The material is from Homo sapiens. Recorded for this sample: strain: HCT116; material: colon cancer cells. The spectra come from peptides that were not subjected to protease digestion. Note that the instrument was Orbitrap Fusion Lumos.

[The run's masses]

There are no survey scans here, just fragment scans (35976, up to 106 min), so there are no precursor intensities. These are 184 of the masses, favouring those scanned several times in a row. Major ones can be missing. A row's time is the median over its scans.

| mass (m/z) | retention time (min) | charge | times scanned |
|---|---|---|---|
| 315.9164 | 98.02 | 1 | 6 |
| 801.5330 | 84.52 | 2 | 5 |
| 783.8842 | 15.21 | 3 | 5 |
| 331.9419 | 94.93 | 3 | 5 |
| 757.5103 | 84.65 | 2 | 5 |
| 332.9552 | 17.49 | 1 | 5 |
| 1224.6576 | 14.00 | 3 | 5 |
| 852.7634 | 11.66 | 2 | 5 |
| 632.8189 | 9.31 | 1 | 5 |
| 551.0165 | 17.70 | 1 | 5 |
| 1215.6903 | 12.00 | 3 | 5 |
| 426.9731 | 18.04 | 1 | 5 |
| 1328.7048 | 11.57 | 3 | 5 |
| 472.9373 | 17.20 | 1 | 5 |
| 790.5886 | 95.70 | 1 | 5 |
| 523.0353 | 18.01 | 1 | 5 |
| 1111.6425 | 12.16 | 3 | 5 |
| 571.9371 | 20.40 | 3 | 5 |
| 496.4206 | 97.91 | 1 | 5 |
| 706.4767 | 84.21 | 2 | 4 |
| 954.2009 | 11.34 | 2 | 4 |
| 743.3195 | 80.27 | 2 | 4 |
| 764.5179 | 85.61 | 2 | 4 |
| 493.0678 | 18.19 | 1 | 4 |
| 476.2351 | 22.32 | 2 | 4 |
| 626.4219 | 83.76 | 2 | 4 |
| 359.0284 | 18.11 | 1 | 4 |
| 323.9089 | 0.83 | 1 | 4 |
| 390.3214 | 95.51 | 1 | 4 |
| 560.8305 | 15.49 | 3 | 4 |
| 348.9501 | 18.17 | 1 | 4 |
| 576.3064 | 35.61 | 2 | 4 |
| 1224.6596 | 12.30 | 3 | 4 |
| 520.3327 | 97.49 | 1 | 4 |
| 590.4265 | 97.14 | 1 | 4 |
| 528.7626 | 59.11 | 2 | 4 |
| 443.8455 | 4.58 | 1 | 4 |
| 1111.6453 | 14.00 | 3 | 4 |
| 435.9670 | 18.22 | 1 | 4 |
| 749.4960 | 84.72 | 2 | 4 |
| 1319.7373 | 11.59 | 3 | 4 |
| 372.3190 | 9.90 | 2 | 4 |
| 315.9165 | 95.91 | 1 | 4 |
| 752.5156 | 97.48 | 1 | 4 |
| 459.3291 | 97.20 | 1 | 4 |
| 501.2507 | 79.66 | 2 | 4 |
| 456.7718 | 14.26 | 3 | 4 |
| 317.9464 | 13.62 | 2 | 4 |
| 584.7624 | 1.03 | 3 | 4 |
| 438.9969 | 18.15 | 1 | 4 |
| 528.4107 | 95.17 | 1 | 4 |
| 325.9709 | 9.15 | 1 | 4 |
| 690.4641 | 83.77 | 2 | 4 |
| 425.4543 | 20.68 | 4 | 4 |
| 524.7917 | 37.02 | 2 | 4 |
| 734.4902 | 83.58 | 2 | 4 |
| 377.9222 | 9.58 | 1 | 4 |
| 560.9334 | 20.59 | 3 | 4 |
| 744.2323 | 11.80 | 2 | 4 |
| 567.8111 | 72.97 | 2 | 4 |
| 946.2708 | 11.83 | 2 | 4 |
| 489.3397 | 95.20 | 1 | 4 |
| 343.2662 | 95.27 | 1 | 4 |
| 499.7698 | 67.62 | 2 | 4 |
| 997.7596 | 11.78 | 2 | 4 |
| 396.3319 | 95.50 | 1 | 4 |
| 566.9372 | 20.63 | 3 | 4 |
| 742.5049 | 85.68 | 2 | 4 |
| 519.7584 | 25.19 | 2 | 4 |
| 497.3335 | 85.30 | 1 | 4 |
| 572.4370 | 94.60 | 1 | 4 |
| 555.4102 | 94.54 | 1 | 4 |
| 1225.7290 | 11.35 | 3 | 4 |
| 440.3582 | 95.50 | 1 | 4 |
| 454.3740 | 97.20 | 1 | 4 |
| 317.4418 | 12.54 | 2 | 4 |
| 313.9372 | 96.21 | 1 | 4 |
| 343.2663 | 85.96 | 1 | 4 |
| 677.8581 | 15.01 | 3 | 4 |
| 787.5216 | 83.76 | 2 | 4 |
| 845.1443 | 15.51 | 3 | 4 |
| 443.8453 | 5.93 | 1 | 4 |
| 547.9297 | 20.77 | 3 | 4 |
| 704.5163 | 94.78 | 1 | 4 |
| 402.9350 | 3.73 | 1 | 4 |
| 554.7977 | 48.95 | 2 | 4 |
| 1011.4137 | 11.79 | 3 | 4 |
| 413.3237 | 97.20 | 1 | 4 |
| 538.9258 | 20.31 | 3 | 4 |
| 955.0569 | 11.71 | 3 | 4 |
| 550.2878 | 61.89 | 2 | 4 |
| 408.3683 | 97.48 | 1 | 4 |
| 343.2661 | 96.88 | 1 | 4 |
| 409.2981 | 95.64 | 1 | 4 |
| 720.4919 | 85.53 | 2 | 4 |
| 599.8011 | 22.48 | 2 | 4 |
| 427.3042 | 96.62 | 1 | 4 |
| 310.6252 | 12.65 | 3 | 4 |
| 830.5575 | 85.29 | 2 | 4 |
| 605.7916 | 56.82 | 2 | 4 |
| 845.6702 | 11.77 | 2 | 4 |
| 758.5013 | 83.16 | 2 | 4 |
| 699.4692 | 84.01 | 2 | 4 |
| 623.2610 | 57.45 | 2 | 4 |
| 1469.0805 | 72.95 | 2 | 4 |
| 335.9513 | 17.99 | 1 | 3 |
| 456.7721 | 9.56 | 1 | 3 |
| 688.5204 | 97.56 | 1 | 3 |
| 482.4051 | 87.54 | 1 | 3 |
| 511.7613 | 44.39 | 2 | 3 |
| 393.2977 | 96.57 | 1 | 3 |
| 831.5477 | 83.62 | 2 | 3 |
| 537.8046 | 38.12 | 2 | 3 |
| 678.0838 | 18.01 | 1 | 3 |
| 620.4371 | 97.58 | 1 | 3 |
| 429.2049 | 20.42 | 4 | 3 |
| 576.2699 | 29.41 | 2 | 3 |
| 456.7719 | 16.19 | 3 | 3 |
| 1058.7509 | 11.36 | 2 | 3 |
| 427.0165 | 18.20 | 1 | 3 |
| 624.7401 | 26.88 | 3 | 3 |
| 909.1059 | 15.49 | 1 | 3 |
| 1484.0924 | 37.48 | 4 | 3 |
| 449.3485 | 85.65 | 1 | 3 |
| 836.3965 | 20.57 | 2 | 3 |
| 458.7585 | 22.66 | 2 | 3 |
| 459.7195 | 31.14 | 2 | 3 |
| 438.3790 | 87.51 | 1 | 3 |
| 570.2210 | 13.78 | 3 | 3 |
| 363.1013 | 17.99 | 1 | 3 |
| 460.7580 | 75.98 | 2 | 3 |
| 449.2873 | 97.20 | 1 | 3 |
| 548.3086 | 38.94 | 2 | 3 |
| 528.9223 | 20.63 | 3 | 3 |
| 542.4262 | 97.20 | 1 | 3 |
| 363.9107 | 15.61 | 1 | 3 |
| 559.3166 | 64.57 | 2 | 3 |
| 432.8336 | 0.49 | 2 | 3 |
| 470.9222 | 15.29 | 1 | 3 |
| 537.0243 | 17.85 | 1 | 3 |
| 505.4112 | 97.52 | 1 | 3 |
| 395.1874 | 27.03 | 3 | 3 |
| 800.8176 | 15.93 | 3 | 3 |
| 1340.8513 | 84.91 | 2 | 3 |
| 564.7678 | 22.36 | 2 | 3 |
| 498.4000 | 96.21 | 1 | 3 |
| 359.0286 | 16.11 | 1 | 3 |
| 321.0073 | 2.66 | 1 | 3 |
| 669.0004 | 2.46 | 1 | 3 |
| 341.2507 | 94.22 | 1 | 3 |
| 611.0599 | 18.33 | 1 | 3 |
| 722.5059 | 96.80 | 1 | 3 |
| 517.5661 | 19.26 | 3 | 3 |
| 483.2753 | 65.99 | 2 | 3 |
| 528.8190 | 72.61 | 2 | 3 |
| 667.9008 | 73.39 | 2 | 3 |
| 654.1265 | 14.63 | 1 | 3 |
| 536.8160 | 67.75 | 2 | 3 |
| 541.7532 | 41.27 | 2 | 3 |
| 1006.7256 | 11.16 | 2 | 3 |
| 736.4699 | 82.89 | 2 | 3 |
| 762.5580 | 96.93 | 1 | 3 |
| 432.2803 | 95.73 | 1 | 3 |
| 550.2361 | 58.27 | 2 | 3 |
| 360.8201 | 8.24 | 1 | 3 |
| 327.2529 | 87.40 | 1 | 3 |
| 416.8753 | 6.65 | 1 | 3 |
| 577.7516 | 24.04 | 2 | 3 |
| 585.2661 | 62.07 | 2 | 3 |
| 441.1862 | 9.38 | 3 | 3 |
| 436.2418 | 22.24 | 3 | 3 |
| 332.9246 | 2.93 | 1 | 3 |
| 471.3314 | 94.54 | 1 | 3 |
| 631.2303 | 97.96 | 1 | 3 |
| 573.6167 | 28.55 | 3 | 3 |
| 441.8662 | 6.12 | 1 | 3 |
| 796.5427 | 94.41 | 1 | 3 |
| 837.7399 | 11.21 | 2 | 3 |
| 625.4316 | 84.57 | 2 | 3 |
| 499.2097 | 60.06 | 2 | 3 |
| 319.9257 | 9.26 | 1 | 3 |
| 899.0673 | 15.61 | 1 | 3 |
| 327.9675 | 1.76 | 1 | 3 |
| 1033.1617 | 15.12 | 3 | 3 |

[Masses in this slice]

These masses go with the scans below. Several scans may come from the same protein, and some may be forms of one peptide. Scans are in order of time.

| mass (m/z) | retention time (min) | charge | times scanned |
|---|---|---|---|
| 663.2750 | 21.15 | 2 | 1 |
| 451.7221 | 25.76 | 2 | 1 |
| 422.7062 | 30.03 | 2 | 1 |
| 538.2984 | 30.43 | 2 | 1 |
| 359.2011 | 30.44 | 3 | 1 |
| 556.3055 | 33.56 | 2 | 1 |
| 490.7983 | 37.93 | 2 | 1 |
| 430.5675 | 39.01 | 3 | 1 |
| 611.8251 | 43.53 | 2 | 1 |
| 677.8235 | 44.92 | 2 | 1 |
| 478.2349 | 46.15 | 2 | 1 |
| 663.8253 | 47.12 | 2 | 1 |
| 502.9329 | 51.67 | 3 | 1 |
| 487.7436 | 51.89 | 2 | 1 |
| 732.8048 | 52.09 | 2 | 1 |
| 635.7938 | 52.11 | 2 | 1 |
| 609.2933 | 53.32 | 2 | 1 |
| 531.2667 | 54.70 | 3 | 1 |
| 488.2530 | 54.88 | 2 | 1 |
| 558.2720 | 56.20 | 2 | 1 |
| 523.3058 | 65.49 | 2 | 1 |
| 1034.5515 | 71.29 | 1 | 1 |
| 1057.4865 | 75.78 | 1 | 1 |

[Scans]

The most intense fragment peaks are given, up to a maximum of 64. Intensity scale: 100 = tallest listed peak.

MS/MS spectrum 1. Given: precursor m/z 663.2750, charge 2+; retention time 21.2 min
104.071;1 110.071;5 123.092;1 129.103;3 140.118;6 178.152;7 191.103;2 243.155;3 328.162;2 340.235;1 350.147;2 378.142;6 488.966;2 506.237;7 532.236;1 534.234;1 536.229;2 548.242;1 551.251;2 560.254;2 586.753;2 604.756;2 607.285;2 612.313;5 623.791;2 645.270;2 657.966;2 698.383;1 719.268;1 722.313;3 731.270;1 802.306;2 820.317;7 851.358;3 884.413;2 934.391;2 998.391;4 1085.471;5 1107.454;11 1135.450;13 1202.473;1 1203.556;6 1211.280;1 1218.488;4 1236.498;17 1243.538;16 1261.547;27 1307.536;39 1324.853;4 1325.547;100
Labelled peaks: 191.103 [y2 +TA], 328.162 [y3 +H], 719.268 [y6 +DEM[Oxidation]], 820.317 [y7 +T], 1085.471 [y9 +HK], 378.142 [b3 +[Gln->pyro-Glu]-QEH], 506.237 [b4 +K], 607.285 [b5 +T], 722.313 [b6 +D], 851.358 [b7 +E], 998.391 [b8 +M[Oxidation]], 1135.450 [b9 +H], 1236.498 [b10 +T], 802.306 [y7-H2O], 884.413 [y8-CH4SO], 534.234 [y9-H2O²⁺], 934.391 [b8-CH4SO], 1218.488 [b10-H2O], 350.147 [a3], 1107.454 [a9], 1325.547 [precursor], 110.071 [immonium H]
Top hit: [Gln->pyro-Glu]-QEHKTDEM[Oxidation]HTA
How sure: very high, 99%
Alternative assignments: -
Protein: Ankyrin repeat and KH domain-containing protein 1 (ANKHD1, Q8IWZ3) (or a close relative)

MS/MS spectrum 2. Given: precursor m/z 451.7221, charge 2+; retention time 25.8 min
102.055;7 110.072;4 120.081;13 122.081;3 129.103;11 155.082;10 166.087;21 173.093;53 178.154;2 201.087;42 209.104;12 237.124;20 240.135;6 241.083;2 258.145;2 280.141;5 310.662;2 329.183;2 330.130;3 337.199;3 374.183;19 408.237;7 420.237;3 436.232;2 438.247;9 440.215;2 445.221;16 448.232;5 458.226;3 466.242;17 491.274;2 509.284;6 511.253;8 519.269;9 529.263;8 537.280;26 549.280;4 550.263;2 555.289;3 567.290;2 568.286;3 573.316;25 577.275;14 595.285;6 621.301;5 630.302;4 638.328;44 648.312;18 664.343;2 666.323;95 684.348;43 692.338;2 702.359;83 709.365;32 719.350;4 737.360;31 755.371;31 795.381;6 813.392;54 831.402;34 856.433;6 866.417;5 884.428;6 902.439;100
Labelled peaks: 166.087 [y1 +F], 237.124 [y2 +A], 374.183 [y3 +H], 445.221 [y4 +A], 573.316 [y5 +K], 702.359 [y6 +E], 831.402 [y7 +E], 201.087 [b2 +AE], 330.130 [b3 +E], 458.226 [b4 +K], 529.263 [b5 +A], 666.323 [b6 +H], 737.360 [b7 +A], 684.348 [y6-H2O], 813.392 [y7-H2O], 440.215 [b4-H2O], 511.253 [b5-H2O], 648.312 [b6-H2O], 719.350 [b7-H2O], 173.093 [a2], 638.328 [a6], 709.365 [a7], 902.439 [precursor], 209.104 [internal AH], 240.135 [internal EK-H2O], 258.145 [internal EK], 280.141 [internal AHA], 329.183 [internal EKA], 337.199 [internal KAH], 408.237 [internal KAHA], 466.242 [internal EKAH], 102.055 [immonium E], 110.072 [immonium H], 120.081 [immonium F]
Top hit: AEEKAHAF
How sure: very high, 99%
Alternative assignments: -
Protein: Plectin (PLEC, Q15149)

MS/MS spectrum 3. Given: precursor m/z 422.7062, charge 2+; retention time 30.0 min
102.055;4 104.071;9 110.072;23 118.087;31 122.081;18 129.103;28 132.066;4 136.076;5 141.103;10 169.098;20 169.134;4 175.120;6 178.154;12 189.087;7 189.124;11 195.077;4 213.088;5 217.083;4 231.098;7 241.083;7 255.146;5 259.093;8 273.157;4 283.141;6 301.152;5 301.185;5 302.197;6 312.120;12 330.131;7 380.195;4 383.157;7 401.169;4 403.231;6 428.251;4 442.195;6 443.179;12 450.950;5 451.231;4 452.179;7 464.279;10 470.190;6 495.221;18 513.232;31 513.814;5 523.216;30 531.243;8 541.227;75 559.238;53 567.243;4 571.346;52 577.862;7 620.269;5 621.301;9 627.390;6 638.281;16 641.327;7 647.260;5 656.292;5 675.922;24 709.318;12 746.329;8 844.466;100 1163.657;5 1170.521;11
Labelled peaks: 118.087 [y1 +V], 189.124 [y2 +A], 259.093 [b2 +EE], 330.131 [b3 +A], 401.169 [b4 +A], 559.238 [b6 +SA], 656.292 [b7 +P], 241.083 [b2-H2O], 312.120 [b3-H2O], 383.157 [b4-H2O], 470.190 [b5-H2O], 541.227 [b6-H2O], 638.281 [b7-H2O], 709.318 [b8-H2O], 102.055 [a1], 231.098 [a2], 531.243 [a6], 301.152 [internal AASA]
Top hit: EEAASAPAV
How sure: very high, 99%
Alternative assignments: -
Protein: Caprin-1 (CAPRIN1, Q14444)

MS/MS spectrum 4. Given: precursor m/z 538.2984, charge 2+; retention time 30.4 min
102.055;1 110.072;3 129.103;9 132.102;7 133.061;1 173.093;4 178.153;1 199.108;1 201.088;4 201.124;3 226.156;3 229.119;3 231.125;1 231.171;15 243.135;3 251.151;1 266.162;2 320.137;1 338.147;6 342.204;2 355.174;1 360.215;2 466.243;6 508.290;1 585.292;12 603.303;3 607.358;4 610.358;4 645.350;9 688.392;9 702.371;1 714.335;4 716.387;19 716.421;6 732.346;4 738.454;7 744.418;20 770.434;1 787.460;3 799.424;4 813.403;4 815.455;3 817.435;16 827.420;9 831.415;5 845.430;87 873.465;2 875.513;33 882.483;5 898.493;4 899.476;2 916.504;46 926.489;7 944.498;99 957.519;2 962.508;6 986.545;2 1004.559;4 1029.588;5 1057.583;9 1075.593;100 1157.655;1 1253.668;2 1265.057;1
Labelled peaks: 132.102 [y1 +I], 231.171 [y2 +V], 360.215 [y3 +E], 610.358 [y5 +HI], 738.454 [y6 +K], 875.513 [y7 +H], 1004.559 [y8 +E], 201.088 [b2 +AE], 338.147 [b3 +H], 466.243 [b4 +K], 603.303 [b5 +H], 716.387 [b6 +I], 845.430 [b7 +E], 944.498 [b8 +V], 342.204 [y3-H2O], 986.545 [y8-H2O], 320.137 [b3-H2O], 585.292 [b5-H2O], 827.420 [b7-H2O], 926.489 [b8-H2O], 173.093 [a2], 688.392 [a6], 817.435 [a7], 916.504 [a8], 1075.593 [precursor], 201.124 [internal EV-CO], 229.119 [internal EV], 243.135 [internal IE], 251.151 [internal HI], 266.162 [internal HK], 508.290 [internal KHIE], 102.055 [immonium E], 110.072 [immonium H]
Top hit: AEHKHIEVI
How sure: very high, 99%
Alternative assignments: -
Protein: Histone-lysine N-methyltransferase EHMT2 (EHMT2, Q96KQ7)

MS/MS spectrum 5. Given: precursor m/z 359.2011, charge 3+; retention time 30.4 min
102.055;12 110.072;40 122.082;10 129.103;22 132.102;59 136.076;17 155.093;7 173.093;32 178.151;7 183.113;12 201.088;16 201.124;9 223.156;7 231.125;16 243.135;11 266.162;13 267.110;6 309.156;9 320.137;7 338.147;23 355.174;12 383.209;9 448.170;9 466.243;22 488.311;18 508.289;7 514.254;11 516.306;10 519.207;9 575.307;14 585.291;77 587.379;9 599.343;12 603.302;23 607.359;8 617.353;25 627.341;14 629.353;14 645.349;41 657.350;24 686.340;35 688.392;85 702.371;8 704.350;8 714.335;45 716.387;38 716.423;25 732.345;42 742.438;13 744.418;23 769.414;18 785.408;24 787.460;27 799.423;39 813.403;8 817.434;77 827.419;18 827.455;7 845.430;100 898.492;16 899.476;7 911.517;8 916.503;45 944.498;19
Same neutral mass as scan 4, in a different charge state and at about the same time. The peaks in common include that scan's b2, b3, b4, b5, b6, b7, b8 and y1.
Labelled peaks: 132.102 [y1 +I], 201.088 [b2 +AE], 338.147 [b3 +H], 466.243 [b4 +K], 603.302 [b5 +H], 716.387 [b6 +I], 845.430 [b7 +E], 944.498 [b8 +V], 320.137 [b3-H2O], 585.291 [b5-H2O], 827.419 [b7-H2O], 173.093 [a2], 575.307 [a5], 688.392 [a6], 817.434 [a7], 916.503 [a8], 508.289 [internal KHIE], 516.306 [internal HKHI], 102.055 [immonium E], 110.072 [immonium H]
Top hit: AEHKHIEVI
How sure: very high, 99%
Alternative assignments: -
Protein: Histone-lysine N-methyltransferase EHMT2 (EHMT2, Q96KQ7)

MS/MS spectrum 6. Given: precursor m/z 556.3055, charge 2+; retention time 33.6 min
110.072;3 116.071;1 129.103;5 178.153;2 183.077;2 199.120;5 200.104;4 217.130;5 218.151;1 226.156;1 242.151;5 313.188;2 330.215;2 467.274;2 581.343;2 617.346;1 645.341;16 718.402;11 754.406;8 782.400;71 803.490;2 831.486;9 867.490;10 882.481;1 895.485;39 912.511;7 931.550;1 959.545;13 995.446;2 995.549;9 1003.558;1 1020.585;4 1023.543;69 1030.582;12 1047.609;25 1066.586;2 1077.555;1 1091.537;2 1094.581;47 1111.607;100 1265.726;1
Labelled peaks: 217.130 [y2 +QA-[Amidated]], 330.215 [y3 +I], 467.274 [y4 +H], 645.341 [b5], 782.400 [b6 +H], 895.485 [b7 +I], 1023.543 [b8 +Q], 199.120 [y2-H2O], 200.104 [y2-NH3], 313.188 [y3-NH3], 581.343 [b5-CH4SO], 718.402 [b6-CH4SO], 831.486 [b7-CH4SO], 959.545 [b8-CH4SO], 617.346 [a5], 754.406 [a6], 867.490 [a7], 995.549 [a8], 1111.607 [precursor], 242.151 [internal IQ], 110.072 [immonium H]
Top hit: M[Oxidation]REIVHIQA-[Amidated]
How sure: low, 50%
Alternative assignments: M[Oxidation]REIVHLQA-[Amidated] - low, 50%
Protein: Tubulin beta chain (TUBB, P07437) (or a close relative)

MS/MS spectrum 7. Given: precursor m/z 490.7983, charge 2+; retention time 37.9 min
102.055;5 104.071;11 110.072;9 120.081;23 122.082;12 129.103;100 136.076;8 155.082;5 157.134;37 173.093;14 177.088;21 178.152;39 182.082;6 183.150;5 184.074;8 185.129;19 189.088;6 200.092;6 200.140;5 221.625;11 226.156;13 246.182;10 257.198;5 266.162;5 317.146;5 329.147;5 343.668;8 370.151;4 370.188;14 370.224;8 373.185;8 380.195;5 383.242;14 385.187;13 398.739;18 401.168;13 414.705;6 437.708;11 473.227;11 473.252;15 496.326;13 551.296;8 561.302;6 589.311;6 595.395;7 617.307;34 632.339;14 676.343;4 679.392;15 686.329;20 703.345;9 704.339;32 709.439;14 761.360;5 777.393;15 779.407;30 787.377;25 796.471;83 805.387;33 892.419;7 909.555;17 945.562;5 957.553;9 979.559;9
Labelled peaks: 246.182 [y2 +KV], 383.242 [y3 +H], 496.326 [y4 +I], 595.395 [y5 +V], 709.439 [y6 +N], 796.471 [y7 +S], 398.739 [y7²⁺], 909.555 [y8 +L], 185.129 [b2 +AL], 157.134 [a2], 110.072 [immonium H]
Top hit: ALSNVIHKV
How sure: very high, 99%
Alternative assignments: -
Protein: Serpin B5 (SERPINB5, P36952)
Probable second peptide in the scan: RESPFSTSA [z=2] - 177.088 [y2], 373.185 [b3], 617.307 [b5], 704.339 [b6], 805.387 [b7], 892.419 [b8]

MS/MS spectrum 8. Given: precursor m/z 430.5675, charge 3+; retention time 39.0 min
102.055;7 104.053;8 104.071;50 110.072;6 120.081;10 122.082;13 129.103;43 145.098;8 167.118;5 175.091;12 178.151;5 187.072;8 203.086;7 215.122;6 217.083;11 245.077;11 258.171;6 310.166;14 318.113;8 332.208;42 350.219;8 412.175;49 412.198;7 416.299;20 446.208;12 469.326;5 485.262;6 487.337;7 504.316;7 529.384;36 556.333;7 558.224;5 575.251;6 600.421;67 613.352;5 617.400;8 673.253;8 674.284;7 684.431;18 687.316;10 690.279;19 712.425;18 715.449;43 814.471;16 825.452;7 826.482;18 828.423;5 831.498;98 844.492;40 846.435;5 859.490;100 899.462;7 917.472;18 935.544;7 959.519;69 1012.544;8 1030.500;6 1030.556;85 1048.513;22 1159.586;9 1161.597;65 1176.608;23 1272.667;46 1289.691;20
Labelled peaks: 416.299 [y3 +RKI], 529.384 [y4 +L], 600.421 [y5 +A], 715.449 [y6 +D], 844.492 [y7 +E], 959.519 [y8 +D], 1030.556 [y9 +A], 1161.597 [y10 +M], 446.208 [b4], 575.251 [b5 +E], 690.279 [b6 +D], 1030.500 [b9 +ALR], 826.482 [y7-H2O], 1012.544 [y9-H2O], 558.224 [b5-NH3], 673.253 [b6-NH3], 1289.691 [precursor], 318.113 [internal MAD], 469.326 [internal ALRK], 102.055 [immonium E], 104.053 [immonium M]
Top hit: KMADEDALRKI
How sure: very high, 99%
Alternative assignments: -
Protein: E3 ubiquitin-protein ligase BRE1A (RNF20, Q5VTR2)

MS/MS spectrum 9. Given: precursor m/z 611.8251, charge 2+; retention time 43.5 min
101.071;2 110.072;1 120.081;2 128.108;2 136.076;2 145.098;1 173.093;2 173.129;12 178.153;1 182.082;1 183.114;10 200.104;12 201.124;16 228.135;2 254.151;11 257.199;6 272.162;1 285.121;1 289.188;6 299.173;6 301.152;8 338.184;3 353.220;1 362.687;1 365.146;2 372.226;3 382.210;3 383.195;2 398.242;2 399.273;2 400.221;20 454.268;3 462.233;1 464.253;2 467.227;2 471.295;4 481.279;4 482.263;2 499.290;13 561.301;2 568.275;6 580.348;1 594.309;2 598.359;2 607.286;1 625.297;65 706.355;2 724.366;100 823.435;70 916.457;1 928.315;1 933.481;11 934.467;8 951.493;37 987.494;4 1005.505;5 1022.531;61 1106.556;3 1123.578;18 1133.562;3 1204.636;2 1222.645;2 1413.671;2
Labelled peaks: 182.082 [y1 +Y], 338.184 [y2 +R], 467.227 [y3 +E], 568.275 [y4 +T], 625.297 [y5 +G], 724.366 [y6 +V], 362.687 [y6²⁺], 823.435 [y7 +V], 951.493 [y8 +Q], 1022.531 [y9 +A], 1123.578 [y10 +T], 201.124 [b2 +VT], 272.162 [b3 +A], 400.221 [b4 +Q], 499.290 [b5 +V], 598.359 [b6 +V], 607.286 [y5-H2O], 706.355 [y6-H2O], 933.481 [y8-H2O], 934.467 [y8-NH3], 1005.505 [y9-NH3], 1106.556 [y10-NH3], 183.114 [b2-H2O], 254.151 [b3-H2O], 382.210 [b4-H2O], 383.195 [b4-NH3], 481.279 [b5-H2O], 482.263 [b5-NH3], 580.348 [b6-H2O], 173.129 [a2], 372.226 [a4], 471.295 [a5], 1222.645 [precursor], 145.098 [internal TA-CO], 173.093 [internal TA], 200.104 [internal AQ], 228.135 [internal QV], 299.173 [internal AQV], 301.152 [internal TAQ], 398.242 [internal AQVV], 101.071 [immonium Q], 136.076 [immonium Y]
Top hit: VTAQVVGTERY
How sure: very high, 99%
Alternative assignments: -
Protein: Phospholipase D2 (PLD2, O14939)

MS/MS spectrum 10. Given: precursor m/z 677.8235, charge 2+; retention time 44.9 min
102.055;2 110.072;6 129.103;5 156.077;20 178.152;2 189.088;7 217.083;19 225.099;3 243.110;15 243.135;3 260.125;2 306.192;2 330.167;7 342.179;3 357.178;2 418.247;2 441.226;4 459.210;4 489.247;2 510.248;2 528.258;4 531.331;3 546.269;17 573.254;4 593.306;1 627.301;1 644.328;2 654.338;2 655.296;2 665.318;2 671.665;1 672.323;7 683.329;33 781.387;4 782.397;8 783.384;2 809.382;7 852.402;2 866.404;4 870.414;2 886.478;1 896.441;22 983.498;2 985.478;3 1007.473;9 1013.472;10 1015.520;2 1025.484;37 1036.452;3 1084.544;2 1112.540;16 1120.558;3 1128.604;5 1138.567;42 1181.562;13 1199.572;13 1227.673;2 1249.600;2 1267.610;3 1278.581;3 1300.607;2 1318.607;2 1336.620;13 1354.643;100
Labelled peaks: 156.077 [y1 +H], 243.110 [y2 +S], 342.179 [y3 +V], 489.247 [y4 +F], 546.269 [y5 +G], 683.329 [y6 +H], 782.397 [y7 +V], 896.441 [y8 +N], 1025.484 [y9 +E], 1138.567 [y10 +I], 1267.610 [y11 +E], 217.083 [b2 +SE], 330.167 [b3 +I], 459.210 [b4 +E], 573.254 [b5 +N], 672.323 [b6 +V], 809.382 [b7 +H], 866.404 [b8 +G], 1013.472 [b9 +F], 1112.540 [b10 +V], 1199.572 [b11 +S], 225.099 [y2-H2O], 528.258 [y5-H2O], 665.318 [y6-H2O], 1007.473 [y9-H2O], 1120.558 [y10-H2O], 1249.600 [y11-H2O], 655.296 [b6-NH3], 1181.562 [b11-H2O], 189.088 [a2], 644.328 [a6], 781.387 [a7], 985.478 [a9], 1084.544 [a10], 1354.643 [precursor], 243.135 [internal EI], 357.178 [internal IEN], 441.226 [internal VHGF], 102.055 [immonium E], 110.072 [immonium H]
Top hit: SEIENVHGFVSH
How sure: very high, 99%
Alternative assignments: -
Protein: Disks large homolog 1 (DLG1, Q12959)

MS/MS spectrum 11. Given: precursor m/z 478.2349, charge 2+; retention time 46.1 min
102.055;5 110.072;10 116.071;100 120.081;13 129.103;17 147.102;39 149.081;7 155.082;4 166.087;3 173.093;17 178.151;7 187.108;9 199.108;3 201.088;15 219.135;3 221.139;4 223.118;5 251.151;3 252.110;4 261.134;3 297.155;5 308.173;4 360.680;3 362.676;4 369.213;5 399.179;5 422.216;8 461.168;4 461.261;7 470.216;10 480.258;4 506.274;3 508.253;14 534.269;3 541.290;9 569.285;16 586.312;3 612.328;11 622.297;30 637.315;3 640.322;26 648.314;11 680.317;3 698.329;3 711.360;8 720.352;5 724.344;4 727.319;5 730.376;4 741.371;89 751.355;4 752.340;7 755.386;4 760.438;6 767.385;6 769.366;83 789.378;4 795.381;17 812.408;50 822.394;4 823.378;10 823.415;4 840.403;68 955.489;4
Labelled peaks: 116.071 [y1 +P], 187.108 [y2 +A], 755.386 [y7], 201.088 [b2 +AE], 508.253 [b5 +GIH], 622.297 [b6 +N], 769.366 [b7 +F], 840.403 [b8 +A], 751.355 [b7-H2O], 752.340 [b7-NH3], 822.394 [b8-H2O], 823.378 [b8-NH3], 173.093 [a2], 480.258 [a5], 741.371 [a7], 812.408 [a8], 251.151 [internal IH], 252.110 [internal HN], 308.173 [internal GIH], 399.179 [internal HNF], 422.216 [internal GIHN], 470.216 [internal HNFA], 102.055 [immonium E], 110.072 [immonium H], 120.081 [immonium F]
Top hit: AEGIHNFAP
How sure: very high, 98%
Alternative assignments: -
Protein: Dual E2 ubiquitin-conjugating enzyme/E3 ubiquitin-protein ligase BIRC6 (BIRC6, Q9NR09)

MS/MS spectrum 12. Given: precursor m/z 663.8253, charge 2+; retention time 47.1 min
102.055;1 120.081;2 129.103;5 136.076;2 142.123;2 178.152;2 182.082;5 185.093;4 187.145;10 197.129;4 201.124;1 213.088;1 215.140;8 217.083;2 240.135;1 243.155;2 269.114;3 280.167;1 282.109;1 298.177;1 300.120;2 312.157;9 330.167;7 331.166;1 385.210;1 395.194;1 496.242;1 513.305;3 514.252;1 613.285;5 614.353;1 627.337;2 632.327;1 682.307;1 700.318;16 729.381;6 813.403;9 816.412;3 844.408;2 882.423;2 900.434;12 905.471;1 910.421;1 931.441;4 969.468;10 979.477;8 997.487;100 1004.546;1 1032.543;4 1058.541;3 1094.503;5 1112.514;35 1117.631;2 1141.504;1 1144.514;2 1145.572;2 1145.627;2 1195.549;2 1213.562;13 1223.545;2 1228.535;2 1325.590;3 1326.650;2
Labelled peaks: 182.082 [y1 +Y], 269.114 [y2 +S], 613.285 [y5 +KTD], 700.318 [y6 +S], 813.403 [y7 +L], 900.434 [y8 +S], 997.487 [y9 +P], 1112.514 [y10 +D], 1213.562 [y11 +T], 215.140 [b2 +IT], 330.167 [b3 +D], 514.252 [b5 +PS], 627.337 [b6 +L], 1058.541 [b10], 1145.572 [b11 +S], 682.307 [y6-H2O], 882.423 [y8-H2O], 979.477 [y9-H2O], 1094.503 [y10-H2O], 1195.549 [y11-H2O], 197.129 [b2-H2O], 312.157 [b3-H2O], 496.242 [b5-H2O], 187.145 [a2], 1326.650 [precursor], 185.093 [internal PS], 201.124 [internal SL], 213.088 [internal DP], 217.083 [internal TD], 280.167 [internal PSL-H2O], 282.109 [internal DPS-H2O], 298.177 [internal PSL], 300.120 [internal DPS], 385.210 [internal PSLS], 513.305 [internal PSLSK], 614.353 [internal PSLSKT], 136.076 [immonium Y]
Top hit: ITDPSLSKTDSY
How sure: very high, 99%
Alternative assignments: -
Protein: Dual E2 ubiquitin-conjugating enzyme/E3 ubiquitin-protein ligase BIRC6 (BIRC6, Q9NR09)

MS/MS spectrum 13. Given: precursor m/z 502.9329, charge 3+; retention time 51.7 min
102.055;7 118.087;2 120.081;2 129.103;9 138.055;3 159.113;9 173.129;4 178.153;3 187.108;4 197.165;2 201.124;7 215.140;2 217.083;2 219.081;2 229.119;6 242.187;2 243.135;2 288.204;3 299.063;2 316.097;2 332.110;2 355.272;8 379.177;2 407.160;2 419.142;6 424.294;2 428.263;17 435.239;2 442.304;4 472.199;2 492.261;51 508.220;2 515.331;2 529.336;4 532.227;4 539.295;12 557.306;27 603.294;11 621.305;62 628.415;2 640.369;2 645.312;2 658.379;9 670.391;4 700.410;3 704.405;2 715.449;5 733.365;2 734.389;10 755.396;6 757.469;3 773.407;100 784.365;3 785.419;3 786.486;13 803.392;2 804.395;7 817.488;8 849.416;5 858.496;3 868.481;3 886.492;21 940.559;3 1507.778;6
Labelled peaks: 288.204 [y2 +RL], 435.239 [y3 +M[Oxidation]], 492.261 [y4 +G], 621.305 [y5 +E], 734.389 [y6 +I], 849.416 [y7 +D], 242.187 [b2 +KL], 355.272 [b3 +L], 442.304 [b4 +S], 529.336 [b5 +S], 658.379 [b6 +E], 773.407 [b7 +D], 886.492 [b8 +I], 428.263 [y4-CH4SO], 557.306 [y5-CH4SO], 603.294 [y5-H2O], 670.391 [y6-CH4SO], 785.419 [y7-CH4SO], 424.294 [b4-H2O], 640.369 [b6-H2O], 755.396 [b7-H2O], 868.481 [b8-H2O], 858.496 [a8], 173.129 [internal LS-CO], 201.124 [internal LS], 215.140 [internal IE-CO], 217.083 [internal SE], 229.119 [internal DI], 243.135 [internal IE], 332.110 [internal SED], 419.142 [internal SSED], 102.055 [immonium E]
Top hit: KLLSSEDIEGM[Oxidation]RL
How sure: very high, 99%
Alternative assignments: -
Protein: Methionine aminopeptidase 1 (METAP1, P53582)

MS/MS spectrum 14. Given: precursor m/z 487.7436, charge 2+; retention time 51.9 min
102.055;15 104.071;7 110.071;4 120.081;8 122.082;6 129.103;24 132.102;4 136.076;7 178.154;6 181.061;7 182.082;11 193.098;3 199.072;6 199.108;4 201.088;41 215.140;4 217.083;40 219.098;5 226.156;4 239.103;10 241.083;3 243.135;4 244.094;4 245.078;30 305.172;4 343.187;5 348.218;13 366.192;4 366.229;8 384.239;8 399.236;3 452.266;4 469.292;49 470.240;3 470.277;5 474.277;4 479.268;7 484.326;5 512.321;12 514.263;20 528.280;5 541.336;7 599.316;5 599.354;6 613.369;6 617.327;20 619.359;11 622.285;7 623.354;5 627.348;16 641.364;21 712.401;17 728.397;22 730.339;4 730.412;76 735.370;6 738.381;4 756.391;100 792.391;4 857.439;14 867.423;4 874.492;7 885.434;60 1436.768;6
Labelled peaks: 219.098 [y2 +EA], 617.327 [y5 +RLE], 730.412 [y6 +L], 245.078 [b2 +DE], 514.263 [b4 +LR], 627.348 [b5 +L], 756.391 [b6 +E], 885.434 [b7 +E], 201.088 [y2-H2O], 599.316 [y5-H2O], 712.401 [y6-H2O], 305.172 [b5-H2O²⁺], 738.381 [b6-H2O], 867.423 [b7-H2O], 217.083 [a2], 599.354 [a5], 728.397 [a6], 857.439 [a7], 215.140 [internal EL-CO], 243.135 [internal EL], 399.236 [internal ELR], 512.321 [internal ELRL], 528.280 [internal RLEE], 102.055 [immonium E]
Top hit: DELRLEEA
How sure: very high, 99%
Alternative assignments: -
Protein: Transcriptional repressor p66-beta (GATAD2B, Q8WXI9)

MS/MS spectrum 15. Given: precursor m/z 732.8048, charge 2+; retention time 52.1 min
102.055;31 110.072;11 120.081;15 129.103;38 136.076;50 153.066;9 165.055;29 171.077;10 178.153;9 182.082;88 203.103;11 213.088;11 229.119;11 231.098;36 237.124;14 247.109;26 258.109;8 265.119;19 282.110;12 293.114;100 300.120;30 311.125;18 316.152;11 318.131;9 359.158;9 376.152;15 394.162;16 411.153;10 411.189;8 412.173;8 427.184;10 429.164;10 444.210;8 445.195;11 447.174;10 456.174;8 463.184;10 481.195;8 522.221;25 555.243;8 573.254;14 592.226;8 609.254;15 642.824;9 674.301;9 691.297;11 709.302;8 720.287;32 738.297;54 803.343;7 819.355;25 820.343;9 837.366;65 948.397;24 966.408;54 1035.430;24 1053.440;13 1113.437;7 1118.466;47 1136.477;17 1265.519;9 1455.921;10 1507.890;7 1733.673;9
Labelled peaks: 182.082 [y1 +Y], 311.125 [y2 +E], 412.173 [y3 +T], 265.119 [b2 +YT], 394.162 [b3 +E], 522.221 [b4 +Q], 609.254 [b5 +S], 738.297 [b6 +E], 837.366 [b7 +V], 966.408 [b8 +E], 1053.440 [b9 +S], 293.114 [y2-H2O], 481.195 [y4-H2O], 709.302 [y6-H2O], 247.109 [b2-H2O], 376.152 [b3-H2O], 592.226 [b5-NH3], 720.287 [b6-H2O], 819.355 [b7-H2O], 820.343 [b7-NH3], 948.397 [b8-H2O], 1035.430 [b9-H2O], 1136.477 [b10-H2O], 1265.519 [b11-H2O], 237.124 [a2], 203.103 [internal TE-CO], 213.088 [internal TE-H2O], 229.119 [internal EV], 231.098 [internal TE], 258.109 [internal EQ], 300.120 [internal EST-H2O], 316.152 [internal SEV], 318.131 [internal EST], 359.158 [internal TEQ], 444.210 [internal QSEV], 445.195 [internal SEVE], 447.174 [internal ESTE], 102.055 [immonium E], 136.076 [immonium Y]
Top hit: YTEQSEVESTEY
How sure: very high, 99%
Alternative assignments: -
Protein: Caprin-1 (CAPRIN1, Q14444)

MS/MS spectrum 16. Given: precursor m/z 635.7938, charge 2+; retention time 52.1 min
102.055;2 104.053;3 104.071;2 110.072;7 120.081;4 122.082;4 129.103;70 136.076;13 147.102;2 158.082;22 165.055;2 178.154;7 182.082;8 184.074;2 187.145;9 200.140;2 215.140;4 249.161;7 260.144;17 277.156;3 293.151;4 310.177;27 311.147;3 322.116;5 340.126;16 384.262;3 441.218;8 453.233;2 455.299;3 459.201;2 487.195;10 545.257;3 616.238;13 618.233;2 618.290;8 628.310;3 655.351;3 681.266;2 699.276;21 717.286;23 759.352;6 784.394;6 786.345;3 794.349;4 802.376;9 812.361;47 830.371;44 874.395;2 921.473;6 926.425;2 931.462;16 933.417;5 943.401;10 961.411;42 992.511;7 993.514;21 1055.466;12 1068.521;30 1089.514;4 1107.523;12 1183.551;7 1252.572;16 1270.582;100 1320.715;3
Labelled peaks: 182.082 [y1 +Y], 310.177 [y2 +K], 441.218 [y3 +M], 655.351 [y5 +TI], 784.394 [y6 +E], 931.462 [y7 +F], 1068.521 [y8 +H], 1183.551 [y9 +D], 340.126 [b3 +SDH], 487.195 [b4 +F], 616.238 [b5 +E], 717.286 [b6 +T], 830.371 [b7 +I], 961.411 [b8 +M], 1089.514 [b9 +K], 545.257 [b9²⁺], 293.151 [y2-NH3], 322.116 [b3-H2O], 699.276 [b6-H2O], 812.361 [b7-H2O], 943.401 [b8-H2O], 459.201 [a4], 802.376 [a7], 933.417 [a8], 1270.582 [precursor], 187.145 [internal TI-CO], 215.140 [internal TI], 260.144 [internal MK], 102.055 [immonium E], 104.053 [immonium M], 110.072 [immonium H], 120.081 [immonium F], 136.076 [immonium Y]
Top hit: SDHFETIMKY
How sure: very high, 99%
Alternative assignments: -
Protein: Bifunctional glutamate/proline--tRNA ligase (EPRS1, P07814)

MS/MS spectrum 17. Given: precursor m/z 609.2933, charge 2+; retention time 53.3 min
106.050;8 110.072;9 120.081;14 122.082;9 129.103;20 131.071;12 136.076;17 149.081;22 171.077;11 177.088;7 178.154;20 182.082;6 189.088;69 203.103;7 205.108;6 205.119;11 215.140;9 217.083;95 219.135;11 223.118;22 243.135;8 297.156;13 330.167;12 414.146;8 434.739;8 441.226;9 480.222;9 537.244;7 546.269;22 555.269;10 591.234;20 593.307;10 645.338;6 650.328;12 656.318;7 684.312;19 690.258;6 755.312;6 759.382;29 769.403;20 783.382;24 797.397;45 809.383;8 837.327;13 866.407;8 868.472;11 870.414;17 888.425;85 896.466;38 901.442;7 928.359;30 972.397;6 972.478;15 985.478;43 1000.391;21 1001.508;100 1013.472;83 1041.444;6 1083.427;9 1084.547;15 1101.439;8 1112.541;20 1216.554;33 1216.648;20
Compared with scan 10, this peptide measures about 137.06 Da lighter. The peaks in common include scan 10's b2, b3, b7, b8, b9 and b10. Moved by the same mass: that scan's y2 to 106.050 (y1 here), y3 to 205.119 (y2 here), y6 to 546.269 (y5 here), y7 to 645.338 (y6 here), y8 to 759.382 (y7 here).
Labelled peaks: 106.050 [y1 +S], 205.119 [y2 +V], 546.269 [y5 +HGF], 645.338 [y6 +V], 759.382 [y7 +N], 888.425 [y8 +E], 1001.508 [y9 +I], 217.083 [b2 +SE], 330.167 [b3 +I], 809.383 [b7], 866.407 [b8 +G], 1013.472 [b9 +F], 1112.541 [b10 +V], 870.414 [y8-H2O], 189.088 [a2], 985.478 [a9], 1084.547 [a10], 215.140 [internal EI-CO], 243.135 [internal EI], 441.226 [internal VHGF], 480.222 [internal ENVH], 110.072 [immonium H], 120.081 [immonium F]
Top hit: SEIENVHGFVS
How sure: very high, 99%
Alternative assignments: -
Protein: Disks large homolog 1 (DLG1, Q12959)

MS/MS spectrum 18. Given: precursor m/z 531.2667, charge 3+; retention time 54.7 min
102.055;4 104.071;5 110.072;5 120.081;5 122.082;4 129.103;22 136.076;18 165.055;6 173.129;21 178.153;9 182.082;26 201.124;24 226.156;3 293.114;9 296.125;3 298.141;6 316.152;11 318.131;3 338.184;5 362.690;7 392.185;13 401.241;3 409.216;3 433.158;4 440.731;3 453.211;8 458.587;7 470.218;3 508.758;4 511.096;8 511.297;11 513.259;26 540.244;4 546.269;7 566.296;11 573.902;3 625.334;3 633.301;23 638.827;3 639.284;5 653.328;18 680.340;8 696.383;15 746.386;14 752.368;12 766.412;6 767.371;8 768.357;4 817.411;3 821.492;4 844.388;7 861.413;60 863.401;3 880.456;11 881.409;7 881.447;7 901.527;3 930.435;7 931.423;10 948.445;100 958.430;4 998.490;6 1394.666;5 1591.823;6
Labelled peaks: none
Top hit: no confident match

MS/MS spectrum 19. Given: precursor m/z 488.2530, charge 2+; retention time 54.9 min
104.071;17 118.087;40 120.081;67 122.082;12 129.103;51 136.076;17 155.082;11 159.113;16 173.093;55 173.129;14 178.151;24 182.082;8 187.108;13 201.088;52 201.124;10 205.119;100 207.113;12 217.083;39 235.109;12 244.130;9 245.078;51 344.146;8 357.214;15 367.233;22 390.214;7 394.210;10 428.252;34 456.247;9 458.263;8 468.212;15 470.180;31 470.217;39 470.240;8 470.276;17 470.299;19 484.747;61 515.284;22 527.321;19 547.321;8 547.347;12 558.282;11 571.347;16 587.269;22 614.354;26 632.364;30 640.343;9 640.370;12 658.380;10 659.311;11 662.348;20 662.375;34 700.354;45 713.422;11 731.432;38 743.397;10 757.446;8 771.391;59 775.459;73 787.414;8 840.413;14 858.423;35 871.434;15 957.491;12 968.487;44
Labelled peaks: 118.087 [y1 +V], 205.119 [y2 +S], 632.364 [y6], 731.432 [y7 +V], 245.078 [b2 +DE], 344.146 [b3 +V], 587.269 [b5 +KD], 700.354 [b6 +L], 771.391 [b7 +A], 858.423 [b8 +S], 187.108 [y2-H2O], 614.354 [y6-H2O], 713.422 [y7-H2O], 357.214 [y7-H2O²⁺], 840.413 [b8-H2O], 217.083 [a2], 743.397 [a7], 428.252 [internal KDLA]
Top hit: DEVKDLASV
How sure: very high, 99%
Alternative assignments: -
Protein: Probable ATP-dependent RNA helicase DDX27 (DDX27, Q96GQ7)

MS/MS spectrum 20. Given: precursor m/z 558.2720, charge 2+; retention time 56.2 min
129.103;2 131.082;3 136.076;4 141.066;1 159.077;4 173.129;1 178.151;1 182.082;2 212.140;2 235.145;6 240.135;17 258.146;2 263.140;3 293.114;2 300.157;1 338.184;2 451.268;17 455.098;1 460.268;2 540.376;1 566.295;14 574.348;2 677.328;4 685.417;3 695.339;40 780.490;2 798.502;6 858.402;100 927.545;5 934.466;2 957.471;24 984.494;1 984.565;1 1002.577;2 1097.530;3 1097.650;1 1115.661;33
Labelled peaks: 182.082 [y1 +Y], 338.184 [y2 +R], 451.268 [y3 +L], 566.295 [y4 +D], 695.339 [y5 +E], 858.402 [y6 +Y], 957.471 [y7 +V], 159.077 [b2 +GT], 258.146 [b3 +V], 934.466 [b8], 677.328 [y5-H2O], 141.066 [b2-H2O], 240.135 [b3-H2O], 131.082 [a2], 235.145 [internal VY-CO], 263.140 [internal VY], 293.114 [internal YE], 136.076 [immonium Y]
Top hit: GTVYEDLRY
How sure: very high, 99%
Alternative assignments: -
Protein: Ubiquitin-conjugating enzyme E2 C (UBE2C, O00762)

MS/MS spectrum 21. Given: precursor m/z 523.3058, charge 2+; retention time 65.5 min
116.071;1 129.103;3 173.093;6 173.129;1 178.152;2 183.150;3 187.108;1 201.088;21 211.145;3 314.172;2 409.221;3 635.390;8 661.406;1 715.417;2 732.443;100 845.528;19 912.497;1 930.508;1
Labelled peaks: 409.221 [y3 +YRA], 635.390 [y5 +LL], 732.443 [y6 +P], 845.528 [y7 +L], 201.088 [b2 +AE], 314.172 [b3 +L], 715.417 [y6-NH3], 173.093 [a2], 183.150 [internal LP-CO], 211.145 [internal LP]
Top hit: AELPLLYRA
How sure: high, 90%
Alternative assignments: AELPLFRSL - very low, 5%
Protein: Tigger transposable element-derived protein 3 (TIGD3, Q6B0B8)

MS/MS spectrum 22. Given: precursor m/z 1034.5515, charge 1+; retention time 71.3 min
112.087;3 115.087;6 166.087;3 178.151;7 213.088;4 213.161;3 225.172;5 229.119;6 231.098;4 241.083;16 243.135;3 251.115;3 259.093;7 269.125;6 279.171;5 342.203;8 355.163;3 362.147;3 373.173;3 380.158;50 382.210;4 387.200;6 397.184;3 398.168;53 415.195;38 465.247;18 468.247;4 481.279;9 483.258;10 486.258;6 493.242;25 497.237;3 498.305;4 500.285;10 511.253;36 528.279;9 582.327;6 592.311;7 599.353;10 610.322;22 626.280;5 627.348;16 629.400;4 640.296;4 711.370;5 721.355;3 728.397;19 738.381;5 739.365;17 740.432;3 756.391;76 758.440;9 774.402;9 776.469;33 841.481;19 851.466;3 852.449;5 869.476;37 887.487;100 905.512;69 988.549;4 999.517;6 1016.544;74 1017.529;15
Labelled peaks: 166.087 [y1 +F], 279.171 [y2 +L], 776.469 [y6], 905.512 [y7 +E], 259.093 [b2 +EE], 415.195 [b3 +R], 528.279 [b4 +I], 627.348 [b5 +V], 756.391 [b6 +E], 869.476 [b7 +L], 511.253 [b4-NH3], 610.322 [b5-NH3], 738.381 [b6-H2O], 739.365 [b6-NH3], 851.466 [b7-H2O], 852.449 [b7-NH3], 231.098 [a2], 387.200 [a3], 500.285 [a4], 599.353 [a5], 728.397 [a6], 841.481 [a7], 1016.544 [precursor-H2O], 1017.529 [precursor-NH3], 213.161 [internal IV], 229.119 [internal VE], 243.135 [internal EL], 342.203 [internal IVE], 498.305 [internal ERIV], 112.087 [immonium R-NH3]
Top hit: EERIVELF
How sure: very high, 99%
Alternative assignments: -
Protein: Signal transducer and activator of transcription 3 (STAT3, P40763)

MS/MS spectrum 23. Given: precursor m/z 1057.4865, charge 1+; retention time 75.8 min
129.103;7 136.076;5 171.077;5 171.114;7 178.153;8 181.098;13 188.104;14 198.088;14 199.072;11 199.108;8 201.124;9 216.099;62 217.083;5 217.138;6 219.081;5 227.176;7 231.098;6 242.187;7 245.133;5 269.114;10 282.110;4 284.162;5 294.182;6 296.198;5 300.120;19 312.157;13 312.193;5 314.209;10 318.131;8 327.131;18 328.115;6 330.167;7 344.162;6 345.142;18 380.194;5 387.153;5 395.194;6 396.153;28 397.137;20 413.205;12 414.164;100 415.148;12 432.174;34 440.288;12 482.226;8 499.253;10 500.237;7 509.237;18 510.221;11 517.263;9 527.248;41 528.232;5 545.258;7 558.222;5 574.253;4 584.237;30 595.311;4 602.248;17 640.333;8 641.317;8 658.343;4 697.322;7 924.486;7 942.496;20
Labelled peaks: 269.114 [y2 +SY], 216.099 [b2 +NT], 345.142 [b3 +E], 432.174 [b4 +S], 545.258 [b5 +I], 658.343 [b6 +L], 414.164 [b4-H2O], 415.148 [b4-NH3], 527.248 [b5-H2O], 528.232 [b5-NH3], 640.333 [b6-H2O], 641.317 [b6-NH3], 188.104 [a2], 517.263 [a5], 199.072 [internal ES-H2O], 201.124 [internal SI], 217.083 [internal ES], 217.138 [internal LM-CO], 219.081 [internal MS], 227.176 [internal IL], 231.098 [internal TE], 245.133 [internal LM], 296.198 [internal SIL-H2O], 300.120 [internal TES-H2O], 312.157 [internal ESI-H2O], 314.209 [internal SIL], 318.131 [internal TES], 330.167 [internal ESI], 136.076 [immonium Y]
Top hit: NTESILMSY
How sure: high, 95%
Alternative assignments: -
Protein: WW domain-binding protein 2 (WBP2, Q969T9)

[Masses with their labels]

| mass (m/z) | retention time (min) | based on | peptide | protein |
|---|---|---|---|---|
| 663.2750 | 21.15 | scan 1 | [Gln->pyro-Glu]-QEHKTDEM[Oxidation]HTA | ANKHD1 (or a close relative) |
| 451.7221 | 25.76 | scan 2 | AEEKAHAF | PLEC |
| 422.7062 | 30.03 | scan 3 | EEAASAPAV | CAPRIN1 |
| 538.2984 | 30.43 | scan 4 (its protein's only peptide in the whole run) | AEHKHIEVI | EHMT2 (rests on one peptide) |
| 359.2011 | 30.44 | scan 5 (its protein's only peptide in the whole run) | AEHKHIEVI | EHMT2 (rests on one peptide) |
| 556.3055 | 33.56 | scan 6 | M[Oxidation]REIVHIQA-[Amidated] (I or L uncertain) | TUBB (or a close relative) |
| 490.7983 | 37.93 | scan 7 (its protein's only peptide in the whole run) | ALSNVIHKV | SERPINB5 (rests on one peptide) |
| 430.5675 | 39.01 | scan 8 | KMADEDALRKI | RNF20 |
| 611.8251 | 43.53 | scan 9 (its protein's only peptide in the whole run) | VTAQVVGTERY | PLD2 (rests on one peptide) |
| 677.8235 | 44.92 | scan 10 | SEIENVHGFVSH | DLG1 |
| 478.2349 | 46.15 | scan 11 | AEGIHNFAP | BIRC6 |
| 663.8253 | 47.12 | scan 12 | ITDPSLSKTDSY | BIRC6 |
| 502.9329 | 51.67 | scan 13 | KLLSSEDIEGM[Oxidation]RL | METAP1 |
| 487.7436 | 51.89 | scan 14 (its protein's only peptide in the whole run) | DELRLEEA | GATAD2B (rests on one peptide) |
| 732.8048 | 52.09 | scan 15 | YTEQSEVESTEY | CAPRIN1 |
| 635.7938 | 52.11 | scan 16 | SDHFETIMKY | EPRS1 |
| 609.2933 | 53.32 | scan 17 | SEIENVHGFVS | DLG1 |
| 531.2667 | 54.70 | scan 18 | unknown | - |
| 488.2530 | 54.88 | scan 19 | DEVKDLASV | DDX27 |
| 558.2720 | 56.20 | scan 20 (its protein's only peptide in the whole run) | GTVYEDLRY | UBE2C (rests on one peptide) |
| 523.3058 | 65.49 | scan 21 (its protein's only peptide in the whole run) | AELPLLYRA | TIGD3 (rests on one peptide) |
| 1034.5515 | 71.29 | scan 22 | EERIVELF | STAT3 |
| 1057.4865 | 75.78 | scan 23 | NTESILMSY | WBP2 |

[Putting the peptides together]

- Scans 3 and 15: 2 peptides of Caprin-1 (CAPRIN1, Q14444). These scans cover residues 260-268 and 283-294 of its 709 residues.
- Scans 10 and 17: 2 peptides of Disks large homolog 1 (DLG1, Q12959). These scans cover residues 143-154 of its 904 residues.
- Scans 11 and 12: 2 peptides of Dual E2 ubiquitin-conjugating enzyme/E3 ubiquitin-protein ligase BIRC6 (BIRC6, Q9NR09). These scans cover residues 3157-3165 and 4013-4024 of its 4857 residues.